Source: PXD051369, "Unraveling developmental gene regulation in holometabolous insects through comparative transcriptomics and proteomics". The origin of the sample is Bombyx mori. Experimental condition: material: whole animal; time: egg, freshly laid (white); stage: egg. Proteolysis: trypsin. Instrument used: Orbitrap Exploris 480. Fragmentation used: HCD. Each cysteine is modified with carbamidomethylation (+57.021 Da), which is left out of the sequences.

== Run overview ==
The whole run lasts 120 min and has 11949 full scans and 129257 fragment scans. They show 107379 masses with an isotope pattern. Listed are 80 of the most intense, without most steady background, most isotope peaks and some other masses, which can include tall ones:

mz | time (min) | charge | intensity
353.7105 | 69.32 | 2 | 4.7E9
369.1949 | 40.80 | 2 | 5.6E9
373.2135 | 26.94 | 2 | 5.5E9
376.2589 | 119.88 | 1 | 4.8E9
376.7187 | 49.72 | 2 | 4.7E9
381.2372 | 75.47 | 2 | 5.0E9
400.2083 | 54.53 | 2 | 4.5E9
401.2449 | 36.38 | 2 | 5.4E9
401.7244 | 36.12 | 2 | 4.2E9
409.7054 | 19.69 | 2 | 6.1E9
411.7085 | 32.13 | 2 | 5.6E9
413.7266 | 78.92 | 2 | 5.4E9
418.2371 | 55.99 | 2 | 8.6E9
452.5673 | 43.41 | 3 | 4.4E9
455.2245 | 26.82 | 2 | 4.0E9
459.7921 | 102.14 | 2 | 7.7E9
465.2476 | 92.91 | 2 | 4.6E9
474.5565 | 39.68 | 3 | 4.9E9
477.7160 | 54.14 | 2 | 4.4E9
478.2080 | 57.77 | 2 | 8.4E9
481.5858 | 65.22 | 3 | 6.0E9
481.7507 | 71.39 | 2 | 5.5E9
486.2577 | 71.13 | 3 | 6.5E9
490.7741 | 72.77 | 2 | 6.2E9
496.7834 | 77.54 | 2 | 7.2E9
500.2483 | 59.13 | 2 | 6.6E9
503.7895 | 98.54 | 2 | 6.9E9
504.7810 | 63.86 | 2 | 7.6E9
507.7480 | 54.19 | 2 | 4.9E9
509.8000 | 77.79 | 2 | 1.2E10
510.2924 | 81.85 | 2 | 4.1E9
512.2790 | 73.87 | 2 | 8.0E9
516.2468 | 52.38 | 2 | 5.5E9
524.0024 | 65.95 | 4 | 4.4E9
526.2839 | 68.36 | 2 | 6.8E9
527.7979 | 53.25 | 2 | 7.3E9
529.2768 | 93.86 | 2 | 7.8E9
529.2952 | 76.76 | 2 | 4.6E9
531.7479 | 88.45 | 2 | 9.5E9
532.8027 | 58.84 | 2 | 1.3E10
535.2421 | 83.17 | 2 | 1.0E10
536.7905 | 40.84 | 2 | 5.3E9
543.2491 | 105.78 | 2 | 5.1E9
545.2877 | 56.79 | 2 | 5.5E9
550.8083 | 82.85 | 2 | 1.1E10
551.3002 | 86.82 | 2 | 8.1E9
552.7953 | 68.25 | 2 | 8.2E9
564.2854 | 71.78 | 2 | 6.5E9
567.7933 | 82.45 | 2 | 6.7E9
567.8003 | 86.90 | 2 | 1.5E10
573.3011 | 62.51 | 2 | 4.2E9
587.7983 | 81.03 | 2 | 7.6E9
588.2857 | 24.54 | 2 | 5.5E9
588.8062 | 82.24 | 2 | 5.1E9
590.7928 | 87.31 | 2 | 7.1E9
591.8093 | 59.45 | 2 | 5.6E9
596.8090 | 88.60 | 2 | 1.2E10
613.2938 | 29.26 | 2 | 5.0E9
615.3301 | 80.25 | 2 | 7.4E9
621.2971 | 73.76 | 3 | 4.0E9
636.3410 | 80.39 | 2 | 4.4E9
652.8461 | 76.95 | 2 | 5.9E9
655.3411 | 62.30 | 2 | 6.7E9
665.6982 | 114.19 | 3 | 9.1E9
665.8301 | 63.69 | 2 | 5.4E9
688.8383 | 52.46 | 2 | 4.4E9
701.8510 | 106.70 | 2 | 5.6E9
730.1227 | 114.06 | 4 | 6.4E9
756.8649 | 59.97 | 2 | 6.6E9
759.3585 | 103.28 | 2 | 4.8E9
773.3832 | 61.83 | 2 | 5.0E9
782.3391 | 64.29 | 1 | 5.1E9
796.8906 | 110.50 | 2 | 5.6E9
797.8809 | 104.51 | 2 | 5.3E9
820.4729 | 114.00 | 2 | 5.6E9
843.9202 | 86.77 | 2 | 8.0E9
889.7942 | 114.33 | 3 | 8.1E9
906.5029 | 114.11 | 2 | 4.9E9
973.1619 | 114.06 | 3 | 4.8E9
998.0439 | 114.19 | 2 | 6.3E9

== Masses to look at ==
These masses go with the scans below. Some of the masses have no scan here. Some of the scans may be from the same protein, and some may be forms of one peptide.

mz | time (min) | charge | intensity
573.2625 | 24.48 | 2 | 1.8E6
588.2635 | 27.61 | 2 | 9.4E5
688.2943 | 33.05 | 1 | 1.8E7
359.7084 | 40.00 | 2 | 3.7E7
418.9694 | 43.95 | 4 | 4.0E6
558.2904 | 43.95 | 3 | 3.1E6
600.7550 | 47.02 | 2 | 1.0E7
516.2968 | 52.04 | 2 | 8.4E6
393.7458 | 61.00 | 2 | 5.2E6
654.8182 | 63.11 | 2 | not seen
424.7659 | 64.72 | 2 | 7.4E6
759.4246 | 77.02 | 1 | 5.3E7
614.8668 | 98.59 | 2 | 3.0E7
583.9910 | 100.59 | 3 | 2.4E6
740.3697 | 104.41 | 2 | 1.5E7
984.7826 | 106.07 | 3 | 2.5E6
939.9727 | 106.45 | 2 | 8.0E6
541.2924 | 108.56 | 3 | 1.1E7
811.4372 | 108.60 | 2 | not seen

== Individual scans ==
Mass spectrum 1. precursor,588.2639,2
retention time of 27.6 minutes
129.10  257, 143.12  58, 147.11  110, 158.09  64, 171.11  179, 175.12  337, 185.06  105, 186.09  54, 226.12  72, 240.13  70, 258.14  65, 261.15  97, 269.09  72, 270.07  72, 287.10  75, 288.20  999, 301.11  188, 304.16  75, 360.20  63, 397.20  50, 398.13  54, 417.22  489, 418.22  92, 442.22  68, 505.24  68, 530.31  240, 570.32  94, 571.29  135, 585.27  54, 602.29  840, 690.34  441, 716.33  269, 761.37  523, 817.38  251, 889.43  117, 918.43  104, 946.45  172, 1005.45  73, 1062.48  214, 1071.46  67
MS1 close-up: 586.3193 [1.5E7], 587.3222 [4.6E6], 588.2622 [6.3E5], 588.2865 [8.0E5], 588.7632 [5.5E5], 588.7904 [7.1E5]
Interpreted peaks: 175.12 = y1 +R | 360.20 = y3 +AN | 417.22 = y4 +G | 530.31 = y5 +I | 690.34 = y6 +C | 761.37 = y7 +A | 889.43 = y8 +Q | 946.45 = y9 +G | 287.10 = b3 +NN(deam)G | 158.09 = y1-NH3 | 269.09 = b3-H2O | 270.07 = b3-NH3 | 398.13 = b4-NH3 | 301.11 = internal N(deam)GQ
Call: NN(deam)GQACIGANR, probability 95%
Source protein: Succinate-semialdehyde dehydrogenase, mitochondrial (A0A8R1WP59)

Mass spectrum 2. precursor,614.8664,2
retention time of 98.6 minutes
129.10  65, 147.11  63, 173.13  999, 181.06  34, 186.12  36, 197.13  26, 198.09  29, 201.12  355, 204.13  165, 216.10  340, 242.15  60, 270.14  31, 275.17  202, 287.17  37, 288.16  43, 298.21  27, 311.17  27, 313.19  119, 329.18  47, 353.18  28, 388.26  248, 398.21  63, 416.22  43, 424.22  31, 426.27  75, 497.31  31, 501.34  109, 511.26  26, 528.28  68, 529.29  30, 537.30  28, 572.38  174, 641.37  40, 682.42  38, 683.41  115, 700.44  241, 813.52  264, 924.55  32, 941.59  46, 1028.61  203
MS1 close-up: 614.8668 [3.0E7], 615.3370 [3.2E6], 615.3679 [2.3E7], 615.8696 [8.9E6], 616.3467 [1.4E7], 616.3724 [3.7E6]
Interpreted peaks: 147.11 = y1 +K | 204.13 = y2 +G | 275.17 = y3 +A | 388.26 = y4 +L | 501.34 = y5 +I | 572.38 = y6 +A | 700.44 = y7 +Q | 813.52 = y8 +I | 941.59 = y9 +Q | 1028.61 = y10 +S | 201.12 = b2 +SL | 288.16 = b3 +S | 416.22 = b4 +Q | 129.10 = y1-H2O | 186.12 = y2-H2O | 683.41 = y7-NH3 | 924.55 = y9-NH3 | 270.14 = b3-H2O | 398.21 = b4-H2O | 173.13 = a2 | 198.09 = internal SQ-H2O | 216.10 = internal SQ | 242.15 = internal QI | 298.21 = internal AIL | 311.17 = internal LSQ-H2O | 313.19 = internal IQA | 329.18 = internal LSQ | 426.27 = internal IQAI
Call: SLSQIQAILAGK, probability 99%
Source protein: Major facilitator superfamily (MFS) profile domain-containing protein (A0A8R2GD17)

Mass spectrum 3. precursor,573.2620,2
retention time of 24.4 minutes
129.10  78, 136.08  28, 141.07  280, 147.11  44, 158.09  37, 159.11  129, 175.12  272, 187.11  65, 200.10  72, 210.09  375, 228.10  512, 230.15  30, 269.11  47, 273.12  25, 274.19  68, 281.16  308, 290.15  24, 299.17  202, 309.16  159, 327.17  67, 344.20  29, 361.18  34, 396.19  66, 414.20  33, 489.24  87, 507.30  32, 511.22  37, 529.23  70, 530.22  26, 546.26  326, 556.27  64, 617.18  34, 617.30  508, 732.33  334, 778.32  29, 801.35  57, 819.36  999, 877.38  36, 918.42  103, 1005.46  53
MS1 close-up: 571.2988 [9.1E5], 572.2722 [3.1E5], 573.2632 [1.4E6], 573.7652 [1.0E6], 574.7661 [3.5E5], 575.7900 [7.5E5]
Interpreted peaks: no ion series assigned
Call: unassigned

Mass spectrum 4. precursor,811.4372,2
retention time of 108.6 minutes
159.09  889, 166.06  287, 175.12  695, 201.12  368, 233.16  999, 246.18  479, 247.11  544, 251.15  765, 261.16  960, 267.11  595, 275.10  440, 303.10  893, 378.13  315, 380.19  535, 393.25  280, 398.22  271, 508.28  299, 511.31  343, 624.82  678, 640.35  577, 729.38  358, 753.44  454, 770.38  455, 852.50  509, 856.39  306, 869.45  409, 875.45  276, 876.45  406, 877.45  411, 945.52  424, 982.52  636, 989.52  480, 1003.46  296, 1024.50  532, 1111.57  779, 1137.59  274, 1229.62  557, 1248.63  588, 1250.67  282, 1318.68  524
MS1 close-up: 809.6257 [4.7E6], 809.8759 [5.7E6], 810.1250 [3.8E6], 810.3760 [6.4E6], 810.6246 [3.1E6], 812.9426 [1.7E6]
Interpreted peaks: 246.18 = y2 +VK | 393.25 = y3 +F | 508.28 = y4 +D | 770.38 = y6 +FD | 869.45 = y7 +V | 982.52 = y8 +I | 1111.57 = y9 +E | 1248.63 = y10 +H | 624.82 = y10++ | 261.16 = b2 +FL | 511.31 = b4 +IH | 640.35 = b5 +E | 753.44 = b6 +I | 852.50 = b7 +V | 1229.62 = b10 +FDD | 729.38 = b12-H2O++ | 233.16 = a2 | 251.15 = internal IH | 267.11 = internal HE | 378.13 = internal FDD | 380.19 = internal IHE
Call: FLIHEIVFDDFVK, probability 99%
Source protein: Succinate-semialdehyde dehydrogenase, mitochondrial (A0A8R1WP59)

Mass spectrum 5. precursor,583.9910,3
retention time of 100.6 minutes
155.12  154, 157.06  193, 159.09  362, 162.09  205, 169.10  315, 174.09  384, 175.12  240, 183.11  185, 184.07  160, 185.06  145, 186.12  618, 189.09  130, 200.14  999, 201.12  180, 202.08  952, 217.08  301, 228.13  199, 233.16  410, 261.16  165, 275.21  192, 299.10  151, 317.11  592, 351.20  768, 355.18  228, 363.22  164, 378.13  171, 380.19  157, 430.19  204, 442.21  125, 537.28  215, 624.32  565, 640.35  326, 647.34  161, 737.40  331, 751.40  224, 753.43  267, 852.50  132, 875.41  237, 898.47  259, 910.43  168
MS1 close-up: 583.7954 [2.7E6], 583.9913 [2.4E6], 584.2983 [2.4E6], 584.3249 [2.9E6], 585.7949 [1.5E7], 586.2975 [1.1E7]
Compared with scan 4, the neutral mass is about 128.09 Da heavier. The peaks in common include that scan's b2, b5, b6 and b7. Shifted by that mass: scan 4's y6 to 898.47 (y7 here).
Interpreted peaks: 275.21 = y2 +KK | 751.40 = y6 | 898.47 = y7 +F | 261.16 = b2 +FL | 640.35 = b5 +IHE | 753.43 = b6 +I | 852.50 = b7 +V | 233.16 = a2
Call: FLIHEIVFDDFVKK, probability 90%
Source protein: Succinate-semialdehyde dehydrogenase, mitochondrial (A0A8R1WP59)

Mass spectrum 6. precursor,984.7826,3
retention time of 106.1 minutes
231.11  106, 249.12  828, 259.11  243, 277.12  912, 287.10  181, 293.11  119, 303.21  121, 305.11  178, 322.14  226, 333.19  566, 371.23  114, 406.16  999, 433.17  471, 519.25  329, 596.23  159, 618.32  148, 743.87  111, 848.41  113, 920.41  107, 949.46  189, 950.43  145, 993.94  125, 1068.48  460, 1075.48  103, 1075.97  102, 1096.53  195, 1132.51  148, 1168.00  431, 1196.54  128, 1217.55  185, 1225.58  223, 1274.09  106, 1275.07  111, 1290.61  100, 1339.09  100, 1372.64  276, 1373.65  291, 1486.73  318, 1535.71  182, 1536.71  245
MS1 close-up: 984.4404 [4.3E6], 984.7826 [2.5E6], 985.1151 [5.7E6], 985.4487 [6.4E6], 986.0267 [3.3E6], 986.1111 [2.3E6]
Interpreted peaks: no ion series assigned
Call: unidentified

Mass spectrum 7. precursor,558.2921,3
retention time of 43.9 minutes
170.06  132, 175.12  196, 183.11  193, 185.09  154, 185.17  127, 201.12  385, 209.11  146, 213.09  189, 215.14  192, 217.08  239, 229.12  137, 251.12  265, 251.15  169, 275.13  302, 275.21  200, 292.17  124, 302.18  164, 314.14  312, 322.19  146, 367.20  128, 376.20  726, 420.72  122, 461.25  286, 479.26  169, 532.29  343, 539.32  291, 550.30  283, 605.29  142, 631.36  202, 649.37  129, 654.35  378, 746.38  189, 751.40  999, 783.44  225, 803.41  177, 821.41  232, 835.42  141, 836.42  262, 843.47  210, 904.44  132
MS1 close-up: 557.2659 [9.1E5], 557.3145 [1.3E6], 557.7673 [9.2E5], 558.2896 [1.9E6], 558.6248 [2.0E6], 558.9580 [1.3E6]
Interpreted peaks: 275.21 = y2 +KK | 539.32 = y4 +TY | 654.35 = y5 +D | 751.40 = y6 +P | 376.20 = y6++ | 229.12 = b2 +EV | 479.26 = b4 +LH | 550.30 = b5 +A | 649.37 = b6 +V | 821.41 = b8 +DG | 367.20 = y6-H2O++ | 835.42 = y7-NH3 | 461.25 = b4-H2O | 532.29 = b5-H2O | 631.36 = b6-H2O | 746.38 = b7-H2O | 803.41 = b8-H2O | 904.44 = b9-H2O | 201.12 = a2 | 185.09 = internal PD-CO | 209.11 = internal HA | 213.09 = internal PD | 217.08 = internal DT | 251.15 = internal LH | 292.17 = internal YK | 314.14 = internal TPD | 322.19 = internal LHA | 605.29 = internal PDTYK
Call: EVLHAVDGTPDTYKK, probability 99%
Source protein: Cation-dependent mannose-6-phosphate receptor (101744659, A0A8R2ALS9)

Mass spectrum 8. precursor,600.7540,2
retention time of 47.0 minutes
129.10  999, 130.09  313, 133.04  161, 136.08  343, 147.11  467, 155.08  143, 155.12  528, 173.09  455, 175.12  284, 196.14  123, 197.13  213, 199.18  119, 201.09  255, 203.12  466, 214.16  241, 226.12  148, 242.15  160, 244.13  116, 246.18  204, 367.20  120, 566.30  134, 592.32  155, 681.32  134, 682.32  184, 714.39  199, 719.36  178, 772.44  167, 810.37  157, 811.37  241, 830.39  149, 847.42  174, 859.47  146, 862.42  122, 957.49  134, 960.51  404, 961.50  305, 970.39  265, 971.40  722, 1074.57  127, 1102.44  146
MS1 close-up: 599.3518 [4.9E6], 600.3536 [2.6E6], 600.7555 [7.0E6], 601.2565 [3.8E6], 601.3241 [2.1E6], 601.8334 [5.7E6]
Interpreted peaks: 175.12 = y1 +R | 566.30 = y4 +EYV | 681.32 = y5 +D | 810.37 = y6 +E | 970.39 = y7 +C | 203.12 = a2 | 133.04 = immonium C(cam) | 136.08 = immonium Y
Call: VMCEDEYVR, probability 99%
Source protein: Succinate-semialdehyde dehydrogenase, mitochondrial (A0A8R1WP59)

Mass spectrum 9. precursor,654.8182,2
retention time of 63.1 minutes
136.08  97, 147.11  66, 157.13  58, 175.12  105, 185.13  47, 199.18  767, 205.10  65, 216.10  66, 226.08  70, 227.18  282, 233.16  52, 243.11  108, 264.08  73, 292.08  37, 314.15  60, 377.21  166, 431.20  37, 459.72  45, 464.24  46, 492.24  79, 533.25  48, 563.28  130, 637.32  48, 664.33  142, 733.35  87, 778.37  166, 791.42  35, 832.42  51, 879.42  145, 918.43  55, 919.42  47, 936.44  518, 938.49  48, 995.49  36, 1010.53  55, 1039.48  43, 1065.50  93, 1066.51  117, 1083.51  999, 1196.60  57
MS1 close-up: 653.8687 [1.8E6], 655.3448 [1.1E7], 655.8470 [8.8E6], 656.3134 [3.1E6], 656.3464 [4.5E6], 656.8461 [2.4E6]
Interpreted peaks: 147.11 = y1 +K | 733.35 = y6 | 832.42 = y7 +V | 995.49 = y8 +Y | 243.11 = b2 +NQ | 314.15 = b3 +A | 226.08 = b2-NH3 | 136.08 = immonium Y
Call: NQAYVN(deam)GEWVK, probability 65% / another sequence or form, probability 35%
Source protein: Succinate-semialdehyde dehydrogenase, mitochondrial (A0A8R1WP59), if the peptide is right

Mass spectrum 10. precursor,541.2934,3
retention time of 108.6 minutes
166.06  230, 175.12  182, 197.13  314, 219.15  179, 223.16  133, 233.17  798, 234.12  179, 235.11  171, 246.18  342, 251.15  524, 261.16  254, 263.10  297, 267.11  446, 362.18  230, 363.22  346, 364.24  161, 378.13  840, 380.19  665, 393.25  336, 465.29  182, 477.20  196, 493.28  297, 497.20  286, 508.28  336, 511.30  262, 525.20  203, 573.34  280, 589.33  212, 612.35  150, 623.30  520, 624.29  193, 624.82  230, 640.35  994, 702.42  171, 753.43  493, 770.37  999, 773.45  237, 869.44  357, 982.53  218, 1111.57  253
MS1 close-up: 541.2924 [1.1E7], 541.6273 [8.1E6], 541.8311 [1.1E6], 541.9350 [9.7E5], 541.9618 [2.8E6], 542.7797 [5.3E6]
Same neutral mass as scan 4, in a different charge state and at about the same time. Recurring here: that scan's y2, y3, y4, y6, y7, y8, y9 and y10++.
Interpreted peaks: 246.18 = y2 +VK | 393.25 = y3 +F | 197.13 = y3++ | 508.28 = y4 +D | 623.30 = y5 +D | 770.37 = y6 +F | 869.44 = y7 +V | 982.53 = y8 +I | 1111.57 = y9 +E | 624.82 = y10++ +H | 261.16 = b2 +FL | 511.30 = b4 +IH | 640.35 = b5 +E | 753.43 = b6 +I | 233.17 = a2 | 612.35 = a5 | 223.16 = internal IH-CO | 235.11 = internal FD-CO | 251.15 = internal IH | 263.10 = internal FD | 267.11 = internal HE | 364.24 = internal LIH | 378.13 = internal FDD | 380.19 = internal IHE | 477.20 = internal VFDD | 493.28 = internal LIHE | 525.20 = internal FDDF
Call: FLIHEIVFDDFVK, probability 99%
Source protein: Succinate-semialdehyde dehydrogenase, mitochondrial (A0A8R1WP59)

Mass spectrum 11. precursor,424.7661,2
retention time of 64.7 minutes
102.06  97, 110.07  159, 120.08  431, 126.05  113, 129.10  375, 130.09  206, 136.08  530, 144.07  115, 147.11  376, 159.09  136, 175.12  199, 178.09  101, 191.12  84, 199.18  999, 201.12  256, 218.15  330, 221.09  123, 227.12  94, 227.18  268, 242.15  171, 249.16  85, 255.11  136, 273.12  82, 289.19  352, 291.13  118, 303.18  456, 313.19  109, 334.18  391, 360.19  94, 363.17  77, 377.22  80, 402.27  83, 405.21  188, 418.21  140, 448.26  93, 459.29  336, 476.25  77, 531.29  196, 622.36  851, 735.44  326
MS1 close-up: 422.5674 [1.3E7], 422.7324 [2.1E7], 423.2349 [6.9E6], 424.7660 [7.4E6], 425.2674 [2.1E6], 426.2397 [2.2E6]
Interpreted peaks: 147.11 = y1 +K | 218.15 = y2 +A | 289.19 = y3 +A | 402.27 = y4 +L | 459.29 = y5 +G | 622.36 = y6 +Y | 735.44 = y7 +L | 227.18 = b2 +IL | 129.10 = y1-H2O | 130.09 = y1-NH3 | 201.12 = y2-NH3 | 199.18 = a2 | 221.09 = internal YG | 242.15 = internal GLA | 313.19 = internal GLAA | 334.18 = internal LYG | 405.21 = internal YGLA | 136.08 = immonium Y
Call: ILYGLAAK, probability 99%
Source protein: Succinate-semialdehyde dehydrogenase, mitochondrial (A0A8R1WP59)

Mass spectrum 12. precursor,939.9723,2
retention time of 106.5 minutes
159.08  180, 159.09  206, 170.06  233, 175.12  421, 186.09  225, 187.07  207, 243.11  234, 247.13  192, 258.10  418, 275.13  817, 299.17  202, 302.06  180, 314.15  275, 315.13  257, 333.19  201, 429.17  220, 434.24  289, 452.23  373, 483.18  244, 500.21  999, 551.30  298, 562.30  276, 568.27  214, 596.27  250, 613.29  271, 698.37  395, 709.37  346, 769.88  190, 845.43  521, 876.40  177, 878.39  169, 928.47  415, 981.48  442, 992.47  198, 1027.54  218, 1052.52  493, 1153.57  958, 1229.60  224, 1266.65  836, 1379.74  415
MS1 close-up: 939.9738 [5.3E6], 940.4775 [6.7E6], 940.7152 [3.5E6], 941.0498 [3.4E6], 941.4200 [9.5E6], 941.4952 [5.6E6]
Interpreted peaks: 333.19 = y2 +WK | 434.24 = y3 +T | 562.30 = y4 +Q | 709.37 = y5 +F | 981.48 = y8 +SNA | 1052.52 = y9 +A | 1153.57 = y10 +T | 1266.65 = y11 +L | 1379.74 = y12 +L | 187.07 = b2 +DA | 315.13 = b3 +Q | 429.17 = b4 +N | 500.21 = b5 +A | 613.29 = b6 +L | 483.18 = b5-NH3 | 596.27 = b6-NH3 | 159.08 = a2 | 186.09 = internal NA | 243.11 = internal QN | 299.17 = internal NAL | 314.15 = internal AQN | 159.09 = immonium W
Call: DAQNALLTASNAFQTWK, probability 99%
Source protein: Succinate-semialdehyde dehydrogenase, mitochondrial (A0A8R1WP59)

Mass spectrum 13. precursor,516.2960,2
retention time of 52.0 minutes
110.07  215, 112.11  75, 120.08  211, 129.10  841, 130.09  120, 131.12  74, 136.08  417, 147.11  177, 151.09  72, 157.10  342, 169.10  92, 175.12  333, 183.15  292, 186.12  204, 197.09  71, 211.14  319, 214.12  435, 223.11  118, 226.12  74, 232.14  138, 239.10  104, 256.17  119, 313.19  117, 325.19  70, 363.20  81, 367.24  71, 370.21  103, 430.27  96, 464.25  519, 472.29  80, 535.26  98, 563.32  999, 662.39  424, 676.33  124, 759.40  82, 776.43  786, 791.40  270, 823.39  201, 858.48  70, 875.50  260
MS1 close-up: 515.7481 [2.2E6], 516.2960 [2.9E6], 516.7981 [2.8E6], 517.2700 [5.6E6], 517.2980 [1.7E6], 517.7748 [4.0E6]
Interpreted peaks: 175.12 = y1 +R | 363.20 = y3 +TS | 464.25 = y4 +T | 563.32 = y5 +V | 662.39 = y6 +V | 776.43 = y7 +N | 875.50 = y8 +V | 157.10 = b2 +GV | 256.17 = b3 +V | 370.21 = b4 +N | 759.40 = y7-NH3 | 858.48 = y8-NH3 | 129.10 = a2 | 186.12 = internal VN-CO | 214.12 = internal VN | 313.19 = internal VVN
Call: GVVNVVTTSR, probability 99%
Source protein: Succinate-semialdehyde dehydrogenase, mitochondrial (A0A8R1WP59)

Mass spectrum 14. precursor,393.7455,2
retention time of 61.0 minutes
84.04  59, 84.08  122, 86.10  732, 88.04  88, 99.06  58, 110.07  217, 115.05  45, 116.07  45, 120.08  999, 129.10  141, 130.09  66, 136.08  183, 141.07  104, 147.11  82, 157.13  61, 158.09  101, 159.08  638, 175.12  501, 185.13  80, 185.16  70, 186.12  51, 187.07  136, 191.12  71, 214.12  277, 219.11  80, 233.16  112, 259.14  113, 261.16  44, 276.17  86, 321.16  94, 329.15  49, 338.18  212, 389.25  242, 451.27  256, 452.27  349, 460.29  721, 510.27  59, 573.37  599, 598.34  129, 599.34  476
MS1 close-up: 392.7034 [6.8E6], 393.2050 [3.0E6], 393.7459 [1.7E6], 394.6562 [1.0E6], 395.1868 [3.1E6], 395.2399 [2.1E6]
Interpreted peaks: 175.12 = y1 +R | 276.17 = y2 +T | 389.25 = y3 +L | 460.29 = y4 +A | 573.37 = y5 +L | 115.05 = b2 +GG | 214.12 = b3 +V | 158.09 = y1-NH3 | 259.14 = y2-NH3 | 186.12 = a3 | 157.13 = internal LA-CO | 185.13 = internal LA | 86.10 = immonium L/I
Call: GGVLALTR, probability 99%
Source protein: Major facilitator superfamily (MFS) profile domain-containing protein (A0A8R2GD17)

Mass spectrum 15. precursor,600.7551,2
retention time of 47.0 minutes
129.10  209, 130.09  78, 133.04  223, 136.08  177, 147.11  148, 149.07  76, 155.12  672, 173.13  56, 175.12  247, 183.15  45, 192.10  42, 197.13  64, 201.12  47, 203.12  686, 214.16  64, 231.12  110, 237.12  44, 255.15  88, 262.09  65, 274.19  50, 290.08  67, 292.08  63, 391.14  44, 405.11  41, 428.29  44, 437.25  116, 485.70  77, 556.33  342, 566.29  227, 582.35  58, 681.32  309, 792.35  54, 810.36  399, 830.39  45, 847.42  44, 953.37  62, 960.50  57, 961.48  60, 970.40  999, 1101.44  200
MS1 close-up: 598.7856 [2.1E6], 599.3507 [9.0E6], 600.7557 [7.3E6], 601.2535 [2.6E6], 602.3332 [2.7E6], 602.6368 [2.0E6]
The same precursor as scan 8 and at about the same time. Recurring here: that scan's y1, y4, y5, y6 and y7.
Interpreted peaks: 175.12 = y1 +R | 274.19 = y2 +V | 437.25 = y3 +Y | 566.29 = y4 +E | 681.32 = y5 +D | 810.36 = y6 +E | 970.40 = y7 +C | 485.70 = y7++ | 1101.44 = y8 +M | 231.12 = b2 +VM | 792.35 = y6-H2O | 953.37 = y7-NH3 | 203.12 = a2 | 262.09 = internal CE-CO | 290.08 = internal CE | 292.08 = internal MC | 405.11 = internal CED | 133.04 = immonium C(cam) | 136.08 = immonium Y
Call: VMCEDEYVR, probability 99%
Source protein: Succinate-semialdehyde dehydrogenase, mitochondrial (A0A8R1WP59)

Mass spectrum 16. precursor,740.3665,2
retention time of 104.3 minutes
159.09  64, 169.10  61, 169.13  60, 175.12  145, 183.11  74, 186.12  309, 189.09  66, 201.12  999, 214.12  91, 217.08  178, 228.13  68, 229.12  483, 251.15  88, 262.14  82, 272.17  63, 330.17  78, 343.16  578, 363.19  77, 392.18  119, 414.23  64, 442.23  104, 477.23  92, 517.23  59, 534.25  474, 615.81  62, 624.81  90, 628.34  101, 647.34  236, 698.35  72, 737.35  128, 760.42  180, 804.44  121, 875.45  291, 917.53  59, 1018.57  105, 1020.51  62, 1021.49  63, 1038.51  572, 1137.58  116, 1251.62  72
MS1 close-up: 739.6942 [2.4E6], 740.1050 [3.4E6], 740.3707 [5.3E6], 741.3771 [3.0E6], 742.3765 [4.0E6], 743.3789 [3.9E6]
Interpreted peaks: 262.14 = y2 +DK | 363.19 = y3 +T | 477.23 = y4 +N | 534.25 = y5 +G | 647.34 = y6 +I | 760.42 = y7 +L | 875.45 = y8 +D | 1038.51 = y9 +Y | 1137.58 = y10 +V | 1251.62 = y11 +N | 229.12 = b2 +DL | 343.16 = b3 +N | 442.23 = b4 +V | 517.23 = y5-NH3 | 1020.51 = y9-H2O | 1021.49 = y9-NH3 | 201.12 = a2 | 414.23 = a4 | 186.12 = internal NV-CO | 189.09 = internal TD-CO | 214.12 = internal NV | 217.08 = internal TD | 228.13 = internal LN | 392.18 = internal YDL
Call: DLNVYDLIGNTDK, probability 90%
Source protein: Cation-dependent mannose-6-phosphate receptor (101744659, A0A8R2ALS9)

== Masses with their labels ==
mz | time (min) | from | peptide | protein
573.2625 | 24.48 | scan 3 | unassigned | -
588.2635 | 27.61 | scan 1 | NN(deam)GQACIGANR | Succinate-semialdehyde dehydrogenase, mitochondrial (A0A8R1WP59)
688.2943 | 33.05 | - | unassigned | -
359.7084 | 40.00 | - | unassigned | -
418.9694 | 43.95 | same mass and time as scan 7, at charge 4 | EVLHAVDGTPDTYKK | Cation-dependent mannose-6-phosphate receptor (A0A8R2ALS9)
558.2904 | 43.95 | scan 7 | EVLHAVDGTPDTYKK | Cation-dependent mannose-6-phosphate receptor (A0A8R2ALS9)
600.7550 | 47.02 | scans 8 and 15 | VMCEDEYVR | Succinate-semialdehyde dehydrogenase, mitochondrial (A0A8R1WP59)
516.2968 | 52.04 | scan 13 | GVVNVVTTSR | Succinate-semialdehyde dehydrogenase, mitochondrial (A0A8R1WP59)
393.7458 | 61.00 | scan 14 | GGVLALTR | Major facilitator superfamily (MFS) profile domain-containing protein (A0A8R2GD17)
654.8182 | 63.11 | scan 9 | NQAYVN(deam)GEWVK (uncertain) | Succinate-semialdehyde dehydrogenase, mitochondrial (A0A8R1WP59), if the peptide is right
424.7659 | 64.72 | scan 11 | ILYGLAAK | Succinate-semialdehyde dehydrogenase, mitochondrial (A0A8R1WP59)
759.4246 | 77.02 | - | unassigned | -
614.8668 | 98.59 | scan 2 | SLSQIQAILAGK | Major facilitator superfamily (MFS) profile domain-containing protein (A0A8R2GD17)
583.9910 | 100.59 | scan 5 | FLIHEIVFDDFVKK | Succinate-semialdehyde dehydrogenase, mitochondrial (A0A8R1WP59)
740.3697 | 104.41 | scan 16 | DLNVYDLIGNTDK | Cation-dependent mannose-6-phosphate receptor (A0A8R2ALS9)
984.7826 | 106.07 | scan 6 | unassigned | -
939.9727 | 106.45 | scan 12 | DAQNALLTASNAFQTWK | Succinate-semialdehyde dehydrogenase, mitochondrial (A0A8R1WP59)
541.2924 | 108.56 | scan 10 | FLIHEIVFDDFVK | Succinate-semialdehyde dehydrogenase, mitochondrial (A0A8R1WP59)
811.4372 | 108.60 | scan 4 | FLIHEIVFDDFVK | Succinate-semialdehyde dehydrogenase, mitochondrial (A0A8R1WP59)

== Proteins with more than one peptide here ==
- Scans 1, 4, 5, 8, 10, 11, 12, 13 and 15: 7 peptides of Succinate-semialdehyde dehydrogenase, mitochondrial (A0A8R1WP59). These scans cover residues 73-89, 228-237, 246-254, 267-274 and 311-335 of its 514 residues. Scan 9 may belong here too.
- Scans 2 and 14: 2 peptides of Major facilitator superfamily (MFS) profile domain-containing protein (A0A8R2GD17). These scans cover residues 282-289 and 489-500 of its 502 residues.
- Scans 7 and 16: 2 peptides of Cation-dependent mannose-6-phosphate receptor (101744659, A0A8R2ALS9). These scans cover residues 105-132 of its 275 residues.